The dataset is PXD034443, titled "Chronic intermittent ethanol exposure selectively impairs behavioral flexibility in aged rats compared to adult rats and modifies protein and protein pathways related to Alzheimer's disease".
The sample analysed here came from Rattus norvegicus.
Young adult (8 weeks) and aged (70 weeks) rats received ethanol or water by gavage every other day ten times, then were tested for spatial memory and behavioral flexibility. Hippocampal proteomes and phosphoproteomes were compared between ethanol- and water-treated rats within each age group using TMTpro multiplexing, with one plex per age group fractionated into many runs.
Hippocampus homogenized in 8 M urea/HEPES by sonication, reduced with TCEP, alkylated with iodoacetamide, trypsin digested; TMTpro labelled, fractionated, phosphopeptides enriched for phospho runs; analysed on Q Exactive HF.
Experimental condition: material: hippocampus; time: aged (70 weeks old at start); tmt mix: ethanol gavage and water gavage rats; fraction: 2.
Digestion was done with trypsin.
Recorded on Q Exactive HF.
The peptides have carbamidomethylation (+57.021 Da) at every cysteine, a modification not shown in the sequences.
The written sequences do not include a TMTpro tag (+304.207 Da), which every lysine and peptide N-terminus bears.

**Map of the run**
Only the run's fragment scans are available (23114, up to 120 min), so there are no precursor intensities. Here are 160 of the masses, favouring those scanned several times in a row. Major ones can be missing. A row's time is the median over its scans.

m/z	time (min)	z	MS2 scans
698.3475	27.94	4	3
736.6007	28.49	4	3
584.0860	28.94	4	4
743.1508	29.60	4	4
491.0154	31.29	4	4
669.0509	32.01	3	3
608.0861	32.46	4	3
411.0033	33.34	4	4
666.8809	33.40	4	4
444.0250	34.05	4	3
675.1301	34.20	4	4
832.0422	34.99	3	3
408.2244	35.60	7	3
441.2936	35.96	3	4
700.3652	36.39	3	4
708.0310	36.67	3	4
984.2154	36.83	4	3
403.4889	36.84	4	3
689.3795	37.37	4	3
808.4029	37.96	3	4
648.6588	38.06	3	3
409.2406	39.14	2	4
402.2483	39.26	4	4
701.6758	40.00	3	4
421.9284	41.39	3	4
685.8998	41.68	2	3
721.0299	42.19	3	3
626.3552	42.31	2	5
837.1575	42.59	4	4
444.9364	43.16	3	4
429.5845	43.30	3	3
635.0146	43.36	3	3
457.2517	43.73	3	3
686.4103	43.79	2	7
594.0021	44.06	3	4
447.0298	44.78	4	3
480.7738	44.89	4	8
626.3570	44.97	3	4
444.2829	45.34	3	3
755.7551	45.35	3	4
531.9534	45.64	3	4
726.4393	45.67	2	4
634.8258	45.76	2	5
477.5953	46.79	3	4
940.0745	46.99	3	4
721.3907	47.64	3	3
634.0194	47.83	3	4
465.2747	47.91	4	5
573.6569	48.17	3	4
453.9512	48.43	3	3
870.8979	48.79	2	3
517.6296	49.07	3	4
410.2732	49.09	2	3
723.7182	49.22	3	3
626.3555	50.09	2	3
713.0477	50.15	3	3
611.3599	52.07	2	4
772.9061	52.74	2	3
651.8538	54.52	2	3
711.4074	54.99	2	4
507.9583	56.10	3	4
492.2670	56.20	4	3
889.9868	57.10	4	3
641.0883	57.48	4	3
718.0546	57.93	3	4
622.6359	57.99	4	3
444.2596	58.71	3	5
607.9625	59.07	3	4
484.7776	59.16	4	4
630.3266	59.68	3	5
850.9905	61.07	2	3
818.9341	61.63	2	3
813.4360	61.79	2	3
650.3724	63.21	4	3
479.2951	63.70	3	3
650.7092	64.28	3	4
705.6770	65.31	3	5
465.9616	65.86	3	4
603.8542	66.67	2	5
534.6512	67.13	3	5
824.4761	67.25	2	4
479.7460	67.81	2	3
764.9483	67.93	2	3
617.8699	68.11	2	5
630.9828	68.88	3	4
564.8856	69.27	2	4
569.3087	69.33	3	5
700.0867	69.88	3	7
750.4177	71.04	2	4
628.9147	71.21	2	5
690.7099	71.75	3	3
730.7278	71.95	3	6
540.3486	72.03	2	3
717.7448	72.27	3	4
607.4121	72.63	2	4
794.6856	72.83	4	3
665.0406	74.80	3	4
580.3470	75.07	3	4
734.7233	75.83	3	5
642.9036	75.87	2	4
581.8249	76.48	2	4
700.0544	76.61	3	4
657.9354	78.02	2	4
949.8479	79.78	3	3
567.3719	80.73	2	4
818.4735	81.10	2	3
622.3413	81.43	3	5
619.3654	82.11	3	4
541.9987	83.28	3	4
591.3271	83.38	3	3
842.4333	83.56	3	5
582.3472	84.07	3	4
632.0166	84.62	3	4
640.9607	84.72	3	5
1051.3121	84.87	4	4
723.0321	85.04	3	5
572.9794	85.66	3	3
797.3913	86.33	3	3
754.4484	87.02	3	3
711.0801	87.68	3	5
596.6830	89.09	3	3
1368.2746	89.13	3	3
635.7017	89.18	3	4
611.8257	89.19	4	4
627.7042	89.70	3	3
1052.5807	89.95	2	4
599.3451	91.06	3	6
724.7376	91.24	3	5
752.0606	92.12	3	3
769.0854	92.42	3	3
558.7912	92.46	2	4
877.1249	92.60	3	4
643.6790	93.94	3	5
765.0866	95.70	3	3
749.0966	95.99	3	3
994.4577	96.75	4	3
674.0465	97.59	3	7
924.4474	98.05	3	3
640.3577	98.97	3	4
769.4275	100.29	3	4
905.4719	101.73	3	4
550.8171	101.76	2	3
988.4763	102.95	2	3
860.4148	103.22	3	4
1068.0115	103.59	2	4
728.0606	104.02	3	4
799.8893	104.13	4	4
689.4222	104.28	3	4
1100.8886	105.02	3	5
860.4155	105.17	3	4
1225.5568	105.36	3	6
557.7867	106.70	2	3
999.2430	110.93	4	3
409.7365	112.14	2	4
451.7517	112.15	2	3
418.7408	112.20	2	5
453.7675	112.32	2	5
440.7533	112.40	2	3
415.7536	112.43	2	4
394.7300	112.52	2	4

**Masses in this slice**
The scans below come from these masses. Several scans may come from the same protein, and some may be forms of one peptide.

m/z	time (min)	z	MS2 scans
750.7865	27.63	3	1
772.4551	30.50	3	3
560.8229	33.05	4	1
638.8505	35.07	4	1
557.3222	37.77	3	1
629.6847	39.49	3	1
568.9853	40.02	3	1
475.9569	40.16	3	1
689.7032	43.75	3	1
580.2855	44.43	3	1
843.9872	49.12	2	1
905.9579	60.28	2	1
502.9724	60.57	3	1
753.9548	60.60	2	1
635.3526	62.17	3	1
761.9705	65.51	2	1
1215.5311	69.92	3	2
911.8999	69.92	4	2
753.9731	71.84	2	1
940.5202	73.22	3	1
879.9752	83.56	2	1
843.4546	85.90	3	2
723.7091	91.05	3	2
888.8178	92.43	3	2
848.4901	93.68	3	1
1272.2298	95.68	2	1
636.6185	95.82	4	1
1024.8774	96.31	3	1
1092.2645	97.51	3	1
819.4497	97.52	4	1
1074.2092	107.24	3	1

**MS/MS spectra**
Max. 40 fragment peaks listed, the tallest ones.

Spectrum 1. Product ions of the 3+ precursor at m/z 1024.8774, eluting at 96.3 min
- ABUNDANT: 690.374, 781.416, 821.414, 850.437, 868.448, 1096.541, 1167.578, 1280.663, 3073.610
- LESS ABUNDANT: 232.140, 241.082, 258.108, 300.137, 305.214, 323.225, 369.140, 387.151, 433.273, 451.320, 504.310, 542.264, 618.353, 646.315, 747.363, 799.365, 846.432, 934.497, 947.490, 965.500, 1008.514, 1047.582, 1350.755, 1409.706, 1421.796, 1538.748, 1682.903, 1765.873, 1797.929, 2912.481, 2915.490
Peptide call: no peptide assigned

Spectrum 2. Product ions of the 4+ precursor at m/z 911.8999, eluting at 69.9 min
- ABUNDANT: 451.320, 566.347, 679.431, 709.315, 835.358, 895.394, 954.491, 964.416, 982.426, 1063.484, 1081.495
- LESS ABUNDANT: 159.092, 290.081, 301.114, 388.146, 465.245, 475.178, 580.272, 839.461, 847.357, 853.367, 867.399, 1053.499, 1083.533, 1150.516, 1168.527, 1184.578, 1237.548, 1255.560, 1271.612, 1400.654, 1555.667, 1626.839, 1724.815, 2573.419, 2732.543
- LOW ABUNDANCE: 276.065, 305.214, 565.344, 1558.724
Peptide call: CDEWSVSSN(+0.98)GQIECESAESTEDCIDK
Assignment confidence: 0.90
Could also be: CDEWSVSSNGQ(+0.98)IECESAESTEDCIDK [0.05]
Protein: Serotransferrin (Tf, P12346)
Fragment matches, taking the likeliest candidate:
451.320  y(1)
566.347  y(2)
679.431  y(3)
839.461  y(4)
954.491  y(5)
1083.533  y(6)
1184.578  y(7)
1271.612  y(8)
1400.654  y(9)
1558.724  y(11)
465.245  b(1)
580.272  b(2)
709.315  b(3)
895.394  b(4)
982.426  b(5)
1081.495  b(6)
1168.527  b(7)
1255.560  b(8)
1555.667  b(11)
964.416  b(5)-H2O
1063.484  b(6)-H2O
1150.516  b(7)-H2O
1237.548  b(8)-H2O
867.399  a(4)
1053.499  a(6)
276.065  int(DC)
290.081  int(EC)
301.114  int(N(+0.98)GQ)
388.146  int(SN(+0.98)GQ)
159.092  imm(W)
305.214  tag ion

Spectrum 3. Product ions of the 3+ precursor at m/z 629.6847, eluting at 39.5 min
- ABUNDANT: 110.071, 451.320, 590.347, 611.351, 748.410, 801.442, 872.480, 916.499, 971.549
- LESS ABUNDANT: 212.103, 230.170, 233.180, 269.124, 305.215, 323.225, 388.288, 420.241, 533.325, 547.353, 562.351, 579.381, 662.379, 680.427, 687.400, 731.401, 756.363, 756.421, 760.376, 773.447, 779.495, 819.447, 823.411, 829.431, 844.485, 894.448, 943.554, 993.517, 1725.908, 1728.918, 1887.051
Peptide call: DLGPNAVPAHCK
Assignment confidence: 0.99
Could also be: none
Protein: Protocadherin 10 (Pcdh10, D3ZRX7)
Fragment matches:
451.320  y(1)
611.351  y(2)
748.410  y(3)
819.447  y(4)
916.499  y(5)
420.241  b(1)
533.325  b(2)
590.347  b(3)
687.400  b(4)
801.442  b(5)
872.480  b(6)
971.549  b(7)
562.351  a(3)
773.447  a(5)
844.485  a(6)
943.554  a(7)
1887.051  precursor
212.103  int(PN)
269.124  int(GPN)
110.071  imm(H)
305.215  tag ion

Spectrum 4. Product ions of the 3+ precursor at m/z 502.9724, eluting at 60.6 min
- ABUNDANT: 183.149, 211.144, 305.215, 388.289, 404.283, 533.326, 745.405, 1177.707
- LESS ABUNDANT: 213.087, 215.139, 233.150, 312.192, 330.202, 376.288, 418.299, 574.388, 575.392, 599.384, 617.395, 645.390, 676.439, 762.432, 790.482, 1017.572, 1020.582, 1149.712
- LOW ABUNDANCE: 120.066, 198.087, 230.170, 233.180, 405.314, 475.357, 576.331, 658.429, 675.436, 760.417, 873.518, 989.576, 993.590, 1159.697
Peptide call: LDPDKPLT
Assignment confidence: 0.99
Could also be: none
Protein: Acyl-coenzyme A thioesterase THEM4 (Them4, Q566R0)
Fragment matches:
120.066  y(1)
233.150  y(2)
330.202  y(3)
418.299  b(1)
533.326  b(2)
745.405  b(4)
1177.707  b(5)
215.139  y(2)-H2O
312.192  y(3)-H2O
1159.697  b(5)-H2O
1149.712  a(5)
183.149  int(PL-CO)
211.144  int(PL)
213.087  int(DP)
645.390  int(PDK)
760.417  int(DPDK)
305.215  tag ion

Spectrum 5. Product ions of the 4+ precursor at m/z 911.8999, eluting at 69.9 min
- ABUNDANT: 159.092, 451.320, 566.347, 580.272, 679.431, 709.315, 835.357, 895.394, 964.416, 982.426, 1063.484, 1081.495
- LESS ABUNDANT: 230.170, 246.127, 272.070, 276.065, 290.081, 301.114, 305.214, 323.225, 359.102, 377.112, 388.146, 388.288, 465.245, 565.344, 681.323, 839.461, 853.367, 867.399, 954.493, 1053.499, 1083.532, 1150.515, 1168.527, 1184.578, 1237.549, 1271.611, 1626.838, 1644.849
The same precursor as scan 2 and at about the same time. The peaks in common include that scan's y(1), y(2), y(3), y(4), y(5), y(6), y(7) and y(8).
Peptide call: CDEWSVSSN(+0.98)GQIECESAESTEDCIDK
Assignment confidence: 0.80
Could also be: none
Protein: Serotransferrin (Tf, P12346), if the peptide is right
Fragment matches:
451.320  y(1)
566.347  y(2)
679.431  y(3)
839.461  y(4)
954.493  y(5)
1083.532  y(6)
1184.578  y(7)
1271.611  y(8)
465.245  b(1)
580.272  b(2)
709.315  b(3)
895.394  b(4)
982.426  b(5)
1081.495  b(6)
1168.527  b(7)
964.416  b(5)-H2O
1063.484  b(6)-H2O
1150.515  b(7)-H2O
1237.549  b(8)-H2O
681.323  a(3)
867.399  a(4)
1053.499  a(6)
272.070  int(EC-H2O)
276.065  int(DC)
290.081  int(EC)
301.114  int(N(+0.98)GQ)
359.102  int(CES-H2O)
377.112  int(CES)
388.146  int(SN(+0.98)GQ)
159.092  imm(W)
305.214  tag ion

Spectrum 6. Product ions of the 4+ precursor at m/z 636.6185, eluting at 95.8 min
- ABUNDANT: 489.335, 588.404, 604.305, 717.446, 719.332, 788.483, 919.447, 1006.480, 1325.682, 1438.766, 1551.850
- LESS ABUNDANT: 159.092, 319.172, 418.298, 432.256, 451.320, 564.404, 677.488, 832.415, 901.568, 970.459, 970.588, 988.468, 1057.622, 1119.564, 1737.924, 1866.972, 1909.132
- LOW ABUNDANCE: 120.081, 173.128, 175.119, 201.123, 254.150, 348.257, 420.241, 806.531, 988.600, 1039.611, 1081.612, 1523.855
Peptide call: N(+0.98)GDGKEDLIWEILK
Assignment confidence: 0.99
Could also be: none
Protein: Serotransferrin (Tf, P12346)
Fragment matches:
451.320  y(1)
564.404  y(2)
677.488  y(3)
806.531  y(4)
420.241  b(1)
1081.612  b(5)
1325.682  b(7)
1438.766  b(8)
1551.850  b(9)
1737.924  b(10)
1866.972  b(11)
1523.855  a(9)
159.092  imm(W)

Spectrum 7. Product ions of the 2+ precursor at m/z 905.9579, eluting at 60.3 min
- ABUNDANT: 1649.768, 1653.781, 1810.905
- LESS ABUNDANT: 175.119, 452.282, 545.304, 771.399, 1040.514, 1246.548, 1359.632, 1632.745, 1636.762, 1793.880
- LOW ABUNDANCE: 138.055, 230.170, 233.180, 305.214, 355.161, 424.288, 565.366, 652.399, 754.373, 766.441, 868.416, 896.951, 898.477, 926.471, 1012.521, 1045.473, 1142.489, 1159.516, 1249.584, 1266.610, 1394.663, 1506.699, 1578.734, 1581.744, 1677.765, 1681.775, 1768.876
Peptide call: FLSNCNPEQLER
Assignment confidence: 0.99
Could also be: none
Protein: Small ribosomal subunit protein mS29 (Dap3, A6J6B2)
Fragment matches:
175.119  y(1)
545.304  y(4)
771.399  y(6)
1045.473  y(8)
1159.516  y(9)
1246.548  y(10)
1359.632  y(11)
452.282  b(1)
565.366  b(2)
652.399  b(3)
766.441  b(4)
926.471  b(5)
1040.514  b(6)
1266.610  b(8)
1394.663  b(9)
754.373  y(6)-NH3
868.416  y(7)-NH3
1142.489  y(9)-NH3
1249.584  b(8)-NH3
424.288  a(1)
898.477  a(5)
1012.521  a(6)
896.951  precursor-H2O 2+
1810.905  precursor
355.161  int(PEQ)
305.214  tag ion

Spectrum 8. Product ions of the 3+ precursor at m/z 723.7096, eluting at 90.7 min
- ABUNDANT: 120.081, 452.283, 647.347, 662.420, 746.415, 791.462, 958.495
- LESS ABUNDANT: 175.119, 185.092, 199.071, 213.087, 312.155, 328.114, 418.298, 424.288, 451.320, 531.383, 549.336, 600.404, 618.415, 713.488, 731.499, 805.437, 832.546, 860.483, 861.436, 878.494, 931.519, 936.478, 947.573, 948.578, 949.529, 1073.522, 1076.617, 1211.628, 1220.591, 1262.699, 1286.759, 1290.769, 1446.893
Peptide call: FPLESAFDPDVGTNSLR
Assignment confidence: 0.99
Could also be: none
Protein: Protocadherin 10 (Pcdh10, D3ZRX7)
Fragment matches:
175.119  y(1)
647.347  y(6)
746.415  y(7)
861.436  y(8)
958.495  y(9)
1073.522  y(10)
1220.591  y(11)
452.283  b(1)
549.336  b(2)
662.420  b(3)
791.462  b(4)
878.494  b(5)
949.529  b(6)
1211.628  b(8)
860.483  b(5)-H2O
931.519  b(6)-H2O
424.288  a(1)
185.092  int(DP-CO)
213.087  int(DP)
312.155  int(PDV)
328.114  int(DPD)
120.081  imm(F)

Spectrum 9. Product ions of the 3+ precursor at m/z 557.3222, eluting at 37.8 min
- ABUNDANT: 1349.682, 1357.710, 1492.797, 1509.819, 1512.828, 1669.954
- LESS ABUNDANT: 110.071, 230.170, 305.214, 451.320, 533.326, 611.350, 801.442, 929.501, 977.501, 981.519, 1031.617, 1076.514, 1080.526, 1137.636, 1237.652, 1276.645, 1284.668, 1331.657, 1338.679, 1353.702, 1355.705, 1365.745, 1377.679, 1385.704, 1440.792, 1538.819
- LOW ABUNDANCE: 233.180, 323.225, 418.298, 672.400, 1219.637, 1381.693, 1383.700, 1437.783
Peptide call: IDREQICK
Assignment confidence: 0.90
Could also be: none
Protein: Protocadherin 10 (Pcdh10, D3ZRX7)
Fragment matches:
451.320  y(1)
611.350  y(2)
1137.636  y(6)
418.298  b(1)
533.326  b(2)
1219.637  b(7)
672.400  b(3)-NH3
801.442  b(4)-NH3
929.501  b(5)-NH3
1669.954  precursor
305.214  tag ion

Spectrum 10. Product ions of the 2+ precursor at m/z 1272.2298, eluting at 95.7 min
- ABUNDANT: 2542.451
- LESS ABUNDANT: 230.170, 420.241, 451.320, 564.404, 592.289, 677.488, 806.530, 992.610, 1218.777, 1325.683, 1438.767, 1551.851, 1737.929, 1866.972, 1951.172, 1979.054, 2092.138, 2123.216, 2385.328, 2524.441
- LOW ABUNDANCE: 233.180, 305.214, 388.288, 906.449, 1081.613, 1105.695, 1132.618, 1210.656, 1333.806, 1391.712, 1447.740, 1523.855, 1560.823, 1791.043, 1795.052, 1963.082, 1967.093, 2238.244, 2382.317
Same neutral mass as scan 6, in a different charge state and at about the same time. The peaks in common include that scan's b(8), b(9), b(10), b(11), y(1), y(2), y(3) and y(4).
Peptide call: N(+0.98)GDGKEDLIWEILK
Assignment confidence: 0.99
Could also be: none
Protein: Serotransferrin (Tf, P12346)
Fragment matches:
451.320  y(1)
564.404  y(2)
677.488  y(3)
806.530  y(4)
992.610  y(5)
1105.695  y(6)
1218.777  y(7)
1333.806  y(8)
420.241  b(1)
592.289  b(3)
1081.613  b(5)
1210.656  b(6)
1325.683  b(7)
1438.767  b(8)
1551.851  b(9)
1737.929  b(10)
1866.972  b(11)
1523.855  a(9)
305.214  tag ion

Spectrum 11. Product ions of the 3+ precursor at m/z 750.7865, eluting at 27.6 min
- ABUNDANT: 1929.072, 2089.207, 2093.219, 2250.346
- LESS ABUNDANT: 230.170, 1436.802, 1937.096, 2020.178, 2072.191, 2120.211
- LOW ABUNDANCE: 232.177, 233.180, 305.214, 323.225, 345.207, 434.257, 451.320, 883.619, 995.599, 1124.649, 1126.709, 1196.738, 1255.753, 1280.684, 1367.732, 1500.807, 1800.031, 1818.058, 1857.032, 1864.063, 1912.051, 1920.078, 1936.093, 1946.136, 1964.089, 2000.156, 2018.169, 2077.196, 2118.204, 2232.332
Peptide call: EKEENEKK
Assignment confidence: 0.90
Could also be: none
Protein: Proteasome subunit alpha type-7 (Psma7, P48004)
Fragment matches:
451.320  y(1)
883.619  y(2)
1126.709  y(4)
1255.753  y(5)
434.257  b(1)
995.599  b(3)
1124.649  b(4)
1367.732  b(6)
1800.031  b(7)
2250.346  precursor
305.214  tag ion

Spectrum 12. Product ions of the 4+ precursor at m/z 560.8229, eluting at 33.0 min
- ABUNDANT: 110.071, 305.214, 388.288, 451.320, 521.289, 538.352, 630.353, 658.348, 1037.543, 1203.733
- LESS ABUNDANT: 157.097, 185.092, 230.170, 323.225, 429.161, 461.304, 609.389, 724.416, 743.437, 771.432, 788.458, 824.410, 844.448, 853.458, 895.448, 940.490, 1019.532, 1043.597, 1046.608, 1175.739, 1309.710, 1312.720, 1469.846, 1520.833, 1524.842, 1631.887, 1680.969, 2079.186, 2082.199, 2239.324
Peptide call: TDHLKPSEDASK
Assignment confidence: 0.99
Could also be: none
Protein: Testis expressed 2 (Tex2, G3V9L1)
Fragment matches:
451.320  y(1)
538.352  y(2)
609.389  y(3)
724.416  y(4)
853.458  y(5)
940.490  y(6)
1037.543  y(7)
1469.846  y(8)
521.289  b(2)
658.348  b(3)
771.432  b(4)
1203.733  b(5)
1631.887  b(9)
1019.532  y(7)-H2O
630.353  a(3)
743.437  a(4)
1175.739  a(5)
157.097  int(PS-CO)
185.092  int(PS)
429.161  int(PSED)
110.071  imm(H)
305.214  tag ion

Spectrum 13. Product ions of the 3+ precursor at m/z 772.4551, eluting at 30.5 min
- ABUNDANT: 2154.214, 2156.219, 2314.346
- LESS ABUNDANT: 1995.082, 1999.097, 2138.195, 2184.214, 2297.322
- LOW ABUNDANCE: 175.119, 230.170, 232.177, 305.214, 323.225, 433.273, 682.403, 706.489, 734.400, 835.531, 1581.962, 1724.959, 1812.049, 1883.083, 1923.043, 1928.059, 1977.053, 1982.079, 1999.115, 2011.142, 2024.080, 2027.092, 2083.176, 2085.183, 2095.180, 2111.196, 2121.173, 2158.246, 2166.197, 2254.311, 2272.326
Peptide call: QATENAKEEVKR
Assignment confidence: 0.90
Could also be: none
Protein: Elongation factor 1-gamma (Eef1g, Q68FR6)
Fragment matches:
175.119  y(1)
706.489  y(3)
835.531  y(4)
1581.962  y(8)
1812.049  y(10)
1883.083  y(11)
433.273  b(1)
734.400  b(4)
305.214  tag ion

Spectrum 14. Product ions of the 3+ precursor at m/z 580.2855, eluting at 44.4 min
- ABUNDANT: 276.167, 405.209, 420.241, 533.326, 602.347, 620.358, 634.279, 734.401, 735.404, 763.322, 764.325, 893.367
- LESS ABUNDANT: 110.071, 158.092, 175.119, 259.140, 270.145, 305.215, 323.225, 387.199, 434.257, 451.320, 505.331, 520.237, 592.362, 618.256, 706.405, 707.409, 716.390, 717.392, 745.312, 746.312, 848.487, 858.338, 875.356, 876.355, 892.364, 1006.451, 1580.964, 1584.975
Peptide call: DISNLEENDETR
Assignment confidence: 0.99
Could also be: none
Protein: Sodium-dependent neutral amino acid transporter SLC6A17 (Slc6a17, P31662)
Fragment matches:
175.119  y(1)
276.167  y(2)
405.209  y(3)
520.237  y(4)
634.279  y(5)
763.322  y(6)
892.364  y(7)
420.241  b(1)
533.326  b(2)
620.358  b(3)
734.401  b(4)
158.092  y(1)-NH3
259.140  y(2)-NH3
387.199  y(3)-H2O
745.312  y(6)-H2O
602.347  b(3)-H2O
716.390  b(4)-H2O
505.331  a(2)
592.362  a(3)
706.405  a(4)
305.215  tag ion

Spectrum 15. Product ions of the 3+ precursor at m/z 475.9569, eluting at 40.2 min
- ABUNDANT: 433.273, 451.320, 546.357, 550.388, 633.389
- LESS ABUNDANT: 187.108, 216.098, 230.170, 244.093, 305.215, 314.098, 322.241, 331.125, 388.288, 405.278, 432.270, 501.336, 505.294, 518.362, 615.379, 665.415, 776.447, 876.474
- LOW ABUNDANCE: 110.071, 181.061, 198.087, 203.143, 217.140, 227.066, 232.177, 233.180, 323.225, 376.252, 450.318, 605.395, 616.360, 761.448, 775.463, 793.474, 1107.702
Peptide call: QISQDVK
Assignment confidence: 0.99
Could also be: none
Protein: AMP deaminase 2 (Ampd2, Q02356)
Fragment matches:
451.320  y(1)
550.388  y(2)
665.415  y(3)
793.474  y(4)
433.273  b(1)
546.357  b(2)
633.389  b(3)
761.448  b(4)
876.474  b(5)
775.463  y(4)-H2O
776.447  y(4)-NH3
615.379  b(3)-H2O
616.360  b(3)-NH3
405.278  a(1)
518.362  a(2)
605.395  a(3)
198.087  int(SQ-H2O)
216.098  int(SQ)
244.093  int(QD)
331.125  int(SQD)
305.215  tag ion

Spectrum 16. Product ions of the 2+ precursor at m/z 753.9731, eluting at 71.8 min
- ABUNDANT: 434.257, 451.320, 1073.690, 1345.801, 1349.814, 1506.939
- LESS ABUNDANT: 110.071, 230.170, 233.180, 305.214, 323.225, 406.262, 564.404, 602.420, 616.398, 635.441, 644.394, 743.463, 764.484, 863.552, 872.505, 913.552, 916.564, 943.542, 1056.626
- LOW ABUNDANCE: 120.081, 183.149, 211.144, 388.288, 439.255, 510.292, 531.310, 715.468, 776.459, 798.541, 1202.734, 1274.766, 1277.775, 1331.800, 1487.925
Peptide call: EPLVEALK
Assignment confidence: 0.99
Could also be: none
Protein: Testis expressed 2 (Tex2, G3V9L1)
Fragment matches:
451.320  y(1)
564.404  y(2)
635.441  y(3)
764.484  y(4)
863.552  y(5)
1073.690  y(7)
434.257  b(1)
531.310  b(2)
644.394  b(3)
743.463  b(4)
872.505  b(5)
943.542  b(6)
1056.626  b(7)
406.262  a(1)
616.398  a(3)
715.468  a(4)
1506.939  precursor
183.149  int(PL-CO)
211.144  int(PL)
439.255  int(PLVE)
510.292  int(PLVEA)
305.214  tag ion

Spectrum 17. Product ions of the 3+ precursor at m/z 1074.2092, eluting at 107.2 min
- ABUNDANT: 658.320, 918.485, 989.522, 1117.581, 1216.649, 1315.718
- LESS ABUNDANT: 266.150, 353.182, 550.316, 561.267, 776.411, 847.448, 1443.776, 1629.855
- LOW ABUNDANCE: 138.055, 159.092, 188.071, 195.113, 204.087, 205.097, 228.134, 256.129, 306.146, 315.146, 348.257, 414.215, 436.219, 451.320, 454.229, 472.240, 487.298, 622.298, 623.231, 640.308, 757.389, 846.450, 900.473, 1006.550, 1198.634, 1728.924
Peptide call: GSTPEAAAQVVQWVSFADSDIVPPASTW
Assignment confidence: 0.99
Could also be: none
Protein: Elongation factor 1-gamma (Eef1g, Q68FR6)
Fragment matches:
205.097  y(1)
306.146  y(2)
561.267  y(5)
658.320  y(6)
757.389  y(7)
550.316  b(3)
776.411  b(5)
847.448  b(6)
918.485  b(7)
989.522  b(8)
1117.581  b(9)
1216.649  b(10)
1315.718  b(11)
1443.776  b(12)
1629.855  b(13)
1728.924  b(14)
640.308  y(6)-H2O
900.473  b(7)-H2O
1198.634  b(10)-H2O
195.113  int(PP)
228.134  int(QV)
256.129  int(PAS)
266.150  int(PPA)
315.146  int(QW)
353.182  int(PPAS)
414.215  int(VQW)
454.229  int(PPAST)
159.092  imm(W)

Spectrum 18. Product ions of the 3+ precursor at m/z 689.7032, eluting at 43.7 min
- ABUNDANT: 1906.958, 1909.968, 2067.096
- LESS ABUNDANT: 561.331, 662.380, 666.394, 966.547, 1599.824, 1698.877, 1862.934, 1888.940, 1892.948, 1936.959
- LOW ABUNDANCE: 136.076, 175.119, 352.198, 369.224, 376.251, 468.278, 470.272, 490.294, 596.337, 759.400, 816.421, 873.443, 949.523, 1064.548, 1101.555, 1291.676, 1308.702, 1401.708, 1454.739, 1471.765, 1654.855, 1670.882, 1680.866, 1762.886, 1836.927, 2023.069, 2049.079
Peptide call: YQYGGLN(+0.98)SGRPVTPPR
Assignment confidence: 0.99
Could also be: none
Protein: Serine/threonine-protein phosphatase PP1-beta catalytic subunit (Ppp1cb, P62142)
Fragment matches:
175.119  y(1)
369.224  y(3)
470.272  y(4)
666.394  y(6)
966.547  y(9)
1308.702  y(13)
1471.765  y(14)
1599.824  y(15)
468.278  b(1)
596.337  b(2)
759.400  b(3)
816.421  b(4)
873.443  b(5)
1101.555  b(7)
1401.708  b(10)
1698.877  b(13)
352.198  y(3)-NH3
949.523  y(9)-NH3
1064.548  y(10)-NH3
1291.676  y(13)-NH3
1454.739  y(14)-NH3
1680.866  b(13)-H2O
1670.882  a(13)
2067.096  precursor
136.076  imm(Y)

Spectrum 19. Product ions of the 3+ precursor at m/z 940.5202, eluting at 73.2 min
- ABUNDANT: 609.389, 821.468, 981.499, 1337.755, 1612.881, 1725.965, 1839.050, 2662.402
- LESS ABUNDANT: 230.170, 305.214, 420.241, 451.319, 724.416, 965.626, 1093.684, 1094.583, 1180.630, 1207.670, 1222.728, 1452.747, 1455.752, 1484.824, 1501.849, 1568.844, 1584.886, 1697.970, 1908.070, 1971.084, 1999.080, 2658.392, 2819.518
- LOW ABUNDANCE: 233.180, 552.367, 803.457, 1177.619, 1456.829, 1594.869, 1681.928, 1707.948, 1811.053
Peptide call: DLKQEDFQLLCPDGTK
Assignment confidence: 0.99
Could also be: none
Protein: Serotransferrin (Tf, P12346)
Fragment matches:
451.319  y(1)
552.367  y(2)
609.389  y(3)
724.416  y(4)
821.468  y(5)
981.499  y(6)
1094.583  y(7)
1207.670  y(8)
420.241  b(1)
965.626  b(3)
1093.684  b(4)
1222.728  b(5)
1337.755  b(6)
1484.824  b(7)
1612.881  b(8)
1725.965  b(9)
1839.050  b(10)
1999.080  b(11)
803.457  y(5)-H2O
1594.869  b(8)-H2O
1707.948  b(9)-H2O
1456.829  a(7)
1584.886  a(8)
1697.970  a(9)
1811.053  a(10)
1971.084  a(11)
305.214  tag ion

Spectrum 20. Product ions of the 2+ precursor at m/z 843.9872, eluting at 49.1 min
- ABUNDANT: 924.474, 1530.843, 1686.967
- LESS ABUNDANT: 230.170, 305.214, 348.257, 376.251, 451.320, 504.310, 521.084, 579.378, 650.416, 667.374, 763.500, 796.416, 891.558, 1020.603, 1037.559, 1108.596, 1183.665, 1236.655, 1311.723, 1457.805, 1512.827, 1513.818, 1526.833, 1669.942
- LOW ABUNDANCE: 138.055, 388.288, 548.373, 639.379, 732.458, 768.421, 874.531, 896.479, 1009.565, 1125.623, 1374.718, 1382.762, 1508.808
Peptide call: AQYEQLAQK
Assignment confidence: 0.99
Could also be: none
Protein: Keratin, type I cytoskeletal 18 (Krt18, Q5BJY9) (or a close relative)
Fragment matches:
451.320  y(1)
579.378  y(2)
650.416  y(3)
763.500  y(4)
891.558  y(5)
1020.603  y(6)
1183.665  y(7)
1311.723  y(8)
376.251  b(1)
504.310  b(2)
667.374  b(3)
796.416  b(4)
924.474  b(5)
1037.559  b(6)
1108.596  b(7)
1236.655  b(8)
874.531  y(5)-NH3
348.257  a(1)
639.379  a(3)
768.421  a(4)
896.479  a(5)
1009.565  a(6)
1686.967  precursor
305.214  tag ion

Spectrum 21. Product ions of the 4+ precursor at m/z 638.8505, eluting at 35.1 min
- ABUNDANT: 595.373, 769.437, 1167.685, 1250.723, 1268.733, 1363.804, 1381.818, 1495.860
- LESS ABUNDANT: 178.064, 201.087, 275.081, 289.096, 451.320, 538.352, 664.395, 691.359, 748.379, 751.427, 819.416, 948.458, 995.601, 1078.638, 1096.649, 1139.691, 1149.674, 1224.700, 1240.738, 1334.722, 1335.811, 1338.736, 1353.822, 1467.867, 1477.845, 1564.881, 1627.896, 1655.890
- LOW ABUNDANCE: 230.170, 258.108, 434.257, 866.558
Peptide call: EKETATLNCQSSGSK
Assignment confidence: 0.99
Could also be: none
Protein: Cell adhesion molecule 3 (Cadm3, Q1WIM3)
Fragment matches:
451.320  y(1)
538.352  y(2)
595.373  y(3)
769.437  y(5)
434.257  b(1)
866.558  b(2)
995.601  b(3)
1096.649  b(4)
1167.685  b(5)
1268.733  b(6)
1381.818  b(7)
1495.860  b(8)
1655.890  b(9)
664.395  y(4)-H2O
751.427  y(5)-H2O
1078.638  b(4)-H2O
1149.674  b(5)-H2O
1250.723  b(6)-H2O
1363.804  b(7)-H2O
1477.845  b(8)-H2O
1139.691  a(5)
1240.738  a(6)
1353.822  a(7)
1467.867  a(8)
1627.896  a(9)
275.081  int(NC)
289.096  int(CQ)

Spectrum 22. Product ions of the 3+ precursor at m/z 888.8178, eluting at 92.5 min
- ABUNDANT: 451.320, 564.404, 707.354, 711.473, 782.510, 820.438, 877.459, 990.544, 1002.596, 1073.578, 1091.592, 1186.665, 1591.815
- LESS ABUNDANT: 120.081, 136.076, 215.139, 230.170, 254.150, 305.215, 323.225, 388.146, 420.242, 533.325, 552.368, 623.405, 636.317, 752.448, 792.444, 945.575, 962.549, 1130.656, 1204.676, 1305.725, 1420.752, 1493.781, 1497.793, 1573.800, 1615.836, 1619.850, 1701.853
Peptide call: SEDALGLTITDNGAGYAFIK
Assignment confidence: 0.99
Could also be: none
Protein: PDZ domain-containing protein GIPC1 (Gipc1, Q9Z254)
Fragment matches:
451.320  y(1)
564.404  y(2)
711.473  y(3)
782.510  y(4)
945.575  y(5)
1002.596  y(6)
1130.656  y(8)
636.317  b(3)
707.354  b(4)
820.438  b(5)
877.459  b(6)
990.544  b(7)
1091.592  b(8)
1204.676  b(9)
1305.725  b(10)
1420.752  b(11)
1591.815  b(13)
1073.578  b(8)-H2O
1186.665  b(9)-H2O
1573.800  b(13)-H2O
1701.853  b(15)-H2O
792.444  a(5)
962.549  a(7)
215.139  int(LT)
388.146  int(TDNG)
120.081  imm(F)
136.076  imm(Y)
305.215  tag ion

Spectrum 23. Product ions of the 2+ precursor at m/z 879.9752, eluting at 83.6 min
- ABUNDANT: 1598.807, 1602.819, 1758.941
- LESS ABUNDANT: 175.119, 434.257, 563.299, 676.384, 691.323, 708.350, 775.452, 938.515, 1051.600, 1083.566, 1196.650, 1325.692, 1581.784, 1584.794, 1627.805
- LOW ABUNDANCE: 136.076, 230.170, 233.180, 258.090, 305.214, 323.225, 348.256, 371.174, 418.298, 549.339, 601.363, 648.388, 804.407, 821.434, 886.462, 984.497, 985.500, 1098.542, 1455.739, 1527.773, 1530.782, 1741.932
Peptide call: EEIVYLPCIYR
Assignment confidence: 0.99
Could also be: none
Protein: Methanethiol oxidase (Selenbp1, Q8VIF7)
Fragment matches:
175.119  y(1)
708.350  y(5)
821.434  y(6)
984.497  y(7)
1083.566  y(8)
1196.650  y(9)
1325.692  y(10)
434.257  b(1)
563.299  b(2)
676.384  b(3)
775.452  b(4)
938.515  b(5)
1051.600  b(6)
691.323  y(5)-NH3
804.407  y(6)-NH3
648.388  a(3)
1758.941  precursor
371.174  int(LPC)
136.076  imm(Y)
305.214  tag ion

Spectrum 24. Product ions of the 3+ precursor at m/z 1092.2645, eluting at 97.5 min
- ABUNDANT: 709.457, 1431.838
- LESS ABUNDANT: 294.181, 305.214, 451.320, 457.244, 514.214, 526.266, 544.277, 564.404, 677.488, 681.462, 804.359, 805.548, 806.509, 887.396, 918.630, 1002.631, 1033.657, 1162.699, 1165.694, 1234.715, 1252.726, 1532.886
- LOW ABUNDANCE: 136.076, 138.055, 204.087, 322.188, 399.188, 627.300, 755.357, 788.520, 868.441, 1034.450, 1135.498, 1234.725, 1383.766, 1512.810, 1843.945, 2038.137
Peptide call: PPPLPPVYSMETETPTAEDIQLLK
Assignment confidence: 0.99
Could also be: none
Protein: Serine/threonine-protein phosphatase 2A 56 kDa regulatory subunit (Ppp2r5d, A0A8I6A6K6)
Fragment matches:
451.320  y(1)
564.404  y(2)
677.488  y(3)
805.548  y(4)
918.630  y(5)
1033.657  y(6)
1162.699  y(7)
1431.838  y(10)
1532.886  y(11)
709.457  b(4)
806.509  b(5)
1002.631  b(7)
1165.694  b(8)
1252.726  b(9)
1383.766  b(10)
1512.810  b(11)
1843.945  b(14)
788.520  y(4)-NH3
1234.715  b(9)-H2O
681.462  a(4)
294.181  int(PPV)
399.188  int(PTAE)
457.244  int(PPVY)
514.214  int(PTAED)
544.277  int(PPVYS)
627.300  int(PTAEDI)
136.076  imm(Y)
305.214  tag ion

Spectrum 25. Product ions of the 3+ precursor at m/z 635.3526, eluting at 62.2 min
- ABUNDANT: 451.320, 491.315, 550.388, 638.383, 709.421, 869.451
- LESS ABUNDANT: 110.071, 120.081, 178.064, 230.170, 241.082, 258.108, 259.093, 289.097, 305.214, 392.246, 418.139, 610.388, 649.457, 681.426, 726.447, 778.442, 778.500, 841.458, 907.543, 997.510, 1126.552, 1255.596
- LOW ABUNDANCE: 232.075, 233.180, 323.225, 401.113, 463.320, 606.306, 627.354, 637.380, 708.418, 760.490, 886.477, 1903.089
Peptide call: SVFACQEEVVK
Assignment confidence: 0.99
Could also be: none
Protein: Integrin subunit alpha D (Itgam, A0A0G2K4L8)
Fragment matches:
451.320  y(1)
550.388  y(2)
649.457  y(3)
778.500  y(4)
907.543  y(5)
392.246  b(1)
491.315  b(2)
638.383  b(3)
709.421  b(4)
869.451  b(5)
997.510  b(6)
1126.552  b(7)
1255.596  b(8)
760.490  y(4)-H2O
463.320  a(2)
610.388  a(3)
681.426  a(4)
841.458  a(5)
232.075  int(AC)
241.082  int(EE-H2O)
258.108  int(QE)
259.093  int(EE)
289.097  int(CQ)
418.139  int(CQE)
120.081  imm(F)
305.214  tag ion

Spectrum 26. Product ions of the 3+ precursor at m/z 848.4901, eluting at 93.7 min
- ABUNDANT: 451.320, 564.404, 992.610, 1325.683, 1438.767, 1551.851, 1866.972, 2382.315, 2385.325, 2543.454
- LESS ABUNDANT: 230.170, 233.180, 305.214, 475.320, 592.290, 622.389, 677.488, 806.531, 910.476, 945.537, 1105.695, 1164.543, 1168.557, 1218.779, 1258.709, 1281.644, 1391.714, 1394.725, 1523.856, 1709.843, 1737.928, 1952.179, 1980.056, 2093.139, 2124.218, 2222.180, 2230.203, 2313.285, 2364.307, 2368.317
The same neutral mass as scan 10, in a different charge state, but 2 min earlier. Shared peaks include scan 10's b(11), y(1), y(2), y(3), y(4), y(5), y(6) and y(7).
Peptide call: N(+0.98)GDGKEDLIWEILK
Assignment confidence: 0.95
Could also be: none
Protein: Serotransferrin (Tf, P12346)
Fragment matches:
451.320  y(1)
564.404  y(2)
677.488  y(3)
806.531  y(4)
992.610  y(5)
1105.695  y(6)
1218.779  y(7)
1952.179  y(11)
2124.218  y(13)
592.290  b(3)
1325.683  b(7)
1438.767  b(8)
1551.851  b(9)
1737.928  b(10)
1866.972  b(11)
1980.056  b(12)
2093.139  b(13)
1523.856  a(9)
2543.454  precursor
305.214  tag ion

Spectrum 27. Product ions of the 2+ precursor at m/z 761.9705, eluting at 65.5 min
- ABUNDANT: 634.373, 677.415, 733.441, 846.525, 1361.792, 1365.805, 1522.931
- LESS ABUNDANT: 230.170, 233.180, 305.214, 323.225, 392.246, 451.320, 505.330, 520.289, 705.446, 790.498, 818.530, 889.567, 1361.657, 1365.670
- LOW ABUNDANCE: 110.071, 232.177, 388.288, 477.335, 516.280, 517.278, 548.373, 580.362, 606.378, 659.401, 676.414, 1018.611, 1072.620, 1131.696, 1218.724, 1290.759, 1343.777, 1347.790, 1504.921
Peptide call: SLEVIPEK
Assignment confidence: 0.99
Could also be: none
Protein: Phosphoinositide phospholipase C (Plcl2, F1M324)
Fragment matches:
451.320  y(1)
580.362  y(2)
677.415  y(3)
790.498  y(4)
889.567  y(5)
1018.611  y(6)
1131.696  y(7)
392.246  b(1)
505.330  b(2)
634.373  b(3)
733.441  b(4)
846.525  b(5)
1072.620  b(7)
659.401  y(3)-H2O
477.335  a(2)
606.378  a(3)
705.446  a(4)
818.530  a(5)
1522.931  precursor
305.214  tag ion

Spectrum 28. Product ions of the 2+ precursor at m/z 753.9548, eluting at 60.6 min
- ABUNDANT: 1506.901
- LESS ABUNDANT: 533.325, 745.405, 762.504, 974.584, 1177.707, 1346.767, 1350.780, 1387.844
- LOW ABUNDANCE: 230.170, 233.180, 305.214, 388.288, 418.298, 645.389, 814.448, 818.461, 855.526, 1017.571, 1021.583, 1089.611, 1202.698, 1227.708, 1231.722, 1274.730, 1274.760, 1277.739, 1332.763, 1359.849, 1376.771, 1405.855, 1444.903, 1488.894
Same neutral mass as scan 4, at another charge and at about the same time. The peaks in common include scan 4's b(1), b(2), b(4) and b(5).
Peptide call: LDPDKPLT
Assignment confidence: 0.99
Could also be: none
Protein: Acyl-coenzyme A thioesterase THEM4 (Them4, Q566R0)
Fragment matches:
762.504  y(4)
974.584  y(6)
1089.611  y(7)
418.298  b(1)
533.325  b(2)
745.405  b(4)
1177.707  b(5)
1274.760  b(6)
1387.844  b(7)
1359.849  a(7)
1506.901  precursor
645.389  int(PDK)
855.526  int(PDKPL)
305.214  tag ion

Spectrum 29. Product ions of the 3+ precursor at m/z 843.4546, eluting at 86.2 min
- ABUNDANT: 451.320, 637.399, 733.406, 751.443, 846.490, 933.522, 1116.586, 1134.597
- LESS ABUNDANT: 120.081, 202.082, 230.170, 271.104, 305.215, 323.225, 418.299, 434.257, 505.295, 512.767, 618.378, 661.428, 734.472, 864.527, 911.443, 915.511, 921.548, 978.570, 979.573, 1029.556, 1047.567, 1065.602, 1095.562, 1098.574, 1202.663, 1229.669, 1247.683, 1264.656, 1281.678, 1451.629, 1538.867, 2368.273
Peptide call: EALDISNSISESGGLNWK
Assignment confidence: 0.99
Could also be: none
Protein: Sodium-dependent neutral amino acid transporter SLC6A17 (Slc6a17, P31662)
Fragment matches:
451.320  y(1)
637.399  y(2)
751.443  y(3)
864.527  y(4)
921.548  y(5)
978.570  y(6)
1065.602  y(7)
1281.678  y(9)
434.257  b(1)
505.295  b(2)
618.378  b(3)
733.406  b(4)
846.490  b(5)
933.522  b(6)
1047.567  b(7)
1134.597  b(8)
1247.683  b(9)
1264.656  y(9)-NH3
915.511  b(6)-H2O
1029.556  b(7)-H2O
1116.586  b(8)-H2O
1229.669  b(9)-H2O
202.082  int(SN)
305.215  tag ion

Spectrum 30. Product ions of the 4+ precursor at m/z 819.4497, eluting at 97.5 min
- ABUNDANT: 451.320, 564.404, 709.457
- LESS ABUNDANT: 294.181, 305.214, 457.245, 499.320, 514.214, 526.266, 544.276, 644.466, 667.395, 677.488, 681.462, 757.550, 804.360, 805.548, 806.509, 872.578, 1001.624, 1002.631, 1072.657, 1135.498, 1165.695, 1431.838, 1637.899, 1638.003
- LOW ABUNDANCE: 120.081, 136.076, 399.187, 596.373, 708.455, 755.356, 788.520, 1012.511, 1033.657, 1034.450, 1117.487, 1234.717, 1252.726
Same neutral mass as scan 24, at another charge and at about the same time. The peaks in common include that scan's b(8), b(9), y(1), y(2), y(3), y(4), y(6) and y(10).
Peptide call: PPPLPPVYSMETETPTAEDIQLLK
Assignment confidence: 0.99
Could also be: none
Protein: Serine/threonine-protein phosphatase 2A 56 kDa regulatory subunit (Ppp2r5d, A0A8I6A6K6)
Fragment matches:
451.320  y(1)
564.404  y(2)
677.488  y(3)
805.548  y(4)
1033.657  y(6)
1431.838  y(10)
499.320  b(2)
596.373  b(3)
709.457  b(4)
806.509  b(5)
1002.631  b(7)
1165.695  b(8)
1252.726  b(9)
788.520  y(4)-NH3
1234.717  b(9)-H2O
681.462  a(4)
1637.899  precursor 2+
294.181  int(PPV)
399.187  int(PTAE)
457.245  int(PPVY)
514.214  int(PTAED)
544.276  int(PPVYS)
136.076  imm(Y)
305.214  tag ion

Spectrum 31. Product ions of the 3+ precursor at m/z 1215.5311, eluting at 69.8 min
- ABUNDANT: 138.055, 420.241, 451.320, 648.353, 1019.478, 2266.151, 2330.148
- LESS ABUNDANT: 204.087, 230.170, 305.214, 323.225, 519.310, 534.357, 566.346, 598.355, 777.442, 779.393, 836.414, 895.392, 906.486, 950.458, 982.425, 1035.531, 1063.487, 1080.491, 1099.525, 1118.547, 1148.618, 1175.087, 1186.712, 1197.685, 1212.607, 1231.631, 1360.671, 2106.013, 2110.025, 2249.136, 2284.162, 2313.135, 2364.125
Peptide call: CDEWSVSSN(+0.98)GQIECESAESTEDCIDK
Assignment confidence: 0.45
Could also be: none
Protein: Serotransferrin (Tf, P12346), if the peptide is right
Fragment matches:
451.320  y(1)
566.346  y(2)
895.392  b(4)
982.425  b(5)
1063.487  b(6)-H2O
305.214  tag ion

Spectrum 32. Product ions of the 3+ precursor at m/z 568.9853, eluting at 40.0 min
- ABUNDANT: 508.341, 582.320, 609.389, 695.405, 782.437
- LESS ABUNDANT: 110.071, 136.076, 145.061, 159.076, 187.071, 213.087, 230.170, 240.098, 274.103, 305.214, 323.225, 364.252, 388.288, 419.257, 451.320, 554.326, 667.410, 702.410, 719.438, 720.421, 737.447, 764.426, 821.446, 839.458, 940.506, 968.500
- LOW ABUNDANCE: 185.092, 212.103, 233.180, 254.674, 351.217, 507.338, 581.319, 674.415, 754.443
Peptide call: GGYISGEQTGK
Assignment confidence: 0.99
Could also be: none
Protein: Peroxisomal acyl-coenzyme A oxidase 3 (Acox3, Q63448)
Fragment matches:
451.320  y(1)
508.341  y(2)
254.674  y(2) 2+
609.389  y(3)
737.447  y(4)
419.257  b(2)
582.320  b(3)
695.405  b(4)
782.437  b(5)
839.458  b(6)
968.500  b(7)
719.438  y(4)-H2O
720.421  y(4)-NH3
764.426  b(5)-H2O
821.446  b(6)-H2O
554.326  a(3)
667.410  a(4)
754.443  a(5)
940.506  a(7)
145.061  int(SG)
159.076  int(TG)
187.071  int(GE)
274.103  int(SGE)
136.076  imm(Y)
305.214  tag ion

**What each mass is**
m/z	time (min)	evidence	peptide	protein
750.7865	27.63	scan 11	EKEENEKK	Psma7
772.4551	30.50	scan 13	QATENAKEEVKR	Eef1g
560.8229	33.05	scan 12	TDHLKPSEDASK	Tex2
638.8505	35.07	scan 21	EKETATLNCQSSGSK	Cadm3
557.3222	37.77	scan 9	IDREQICK	Pcdh10
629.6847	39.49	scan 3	DLGPNAVPAHCK	Pcdh10
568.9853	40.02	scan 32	GGYISGEQTGK	Acox3
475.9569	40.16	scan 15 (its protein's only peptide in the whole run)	QISQDVK	Ampd2 (rests on one peptide)
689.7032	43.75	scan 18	YQYGGLN(+0.98)SGRPVTPPR	Ppp1cb
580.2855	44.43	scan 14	DISNLEENDETR	Slc6a17
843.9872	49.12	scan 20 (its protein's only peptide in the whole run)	AQYEQLAQK	Krt18 (or a close relative) (rests on one peptide)
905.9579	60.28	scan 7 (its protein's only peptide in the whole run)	FLSNCNPEQLER	Dap3 (rests on one peptide)
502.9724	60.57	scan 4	LDPDKPLT	Them4
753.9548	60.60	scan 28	LDPDKPLT	Them4
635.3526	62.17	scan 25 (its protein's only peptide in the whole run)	SVFACQEEVVK	Itgam (rests on one peptide)
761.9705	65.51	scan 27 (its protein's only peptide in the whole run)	SLEVIPEK	Plcl2 (rests on one peptide)
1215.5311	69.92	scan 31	CDEWSVSSN(+0.98)GQIECESAESTEDCIDK (only a guess)	Tf, if the peptide is right
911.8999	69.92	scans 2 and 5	CDEWSVSSN(+0.98)GQIECESAESTEDCIDK (site uncertain)	Tf
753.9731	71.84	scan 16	EPLVEALK	Tex2
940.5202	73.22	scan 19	DLKQEDFQLLCPDGTK	Tf
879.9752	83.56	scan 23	EEIVYLPCIYR	Selenbp1
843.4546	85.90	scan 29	EALDISNSISESGGLNWK	Slc6a17
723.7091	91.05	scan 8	FPLESAFDPDVGTNSLR	Pcdh10
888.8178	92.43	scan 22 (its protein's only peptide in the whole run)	SEDALGLTITDNGAGYAFIK	Gipc1 (rests on one peptide)
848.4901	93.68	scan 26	N(+0.98)GDGKEDLIWEILK	Tf
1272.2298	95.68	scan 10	N(+0.98)GDGKEDLIWEILK	Tf
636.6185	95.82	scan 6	N(+0.98)GDGKEDLIWEILK	Tf
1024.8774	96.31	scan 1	unknown	-
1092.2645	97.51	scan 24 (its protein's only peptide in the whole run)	PPPLPPVYSMETETPTAEDIQLLK	Ppp2r5d (rests on one peptide)
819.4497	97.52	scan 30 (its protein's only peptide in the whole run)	PPPLPPVYSMETETPTAEDIQLLK	Ppp2r5d (rests on one peptide)
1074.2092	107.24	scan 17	GSTPEAAAQVVQWVSFADSDIVPPASTW	Eef1g

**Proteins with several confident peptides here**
- Scans 2, 6, 10, 19 and 26: 3 peptides of Serotransferrin (Tf, P12346). These scans cover residues 274-287, 373-398 and 572-587 of its 698 residues. Scans 5 and 31 may belong here too.
- Scans 3, 8 and 9: 3 peptides of Protocadherin 10 (Pcdh10, D3ZRX7). These scans cover residues 79-86, 141-157 and 332-343 of its 1088 residues.
- Scans 12 and 16: 2 peptides of Testis expressed 2 (Tex2, G3V9L1). These scans cover residues 366-377 and 917-924 of its 1122 residues.
- Scans 13 and 17: 2 peptides of Elongation factor 1-gamma (Eef1g, Q68FR6). These scans cover residues 86-113 and 126-137 of its 437 residues.
- Scans 14 and 29: 2 peptides of Sodium-dependent neutral amino acid transporter SLC6A17 (Slc6a17, P31662). These scans cover residues 209-226 and 663-674 of its 727 residues.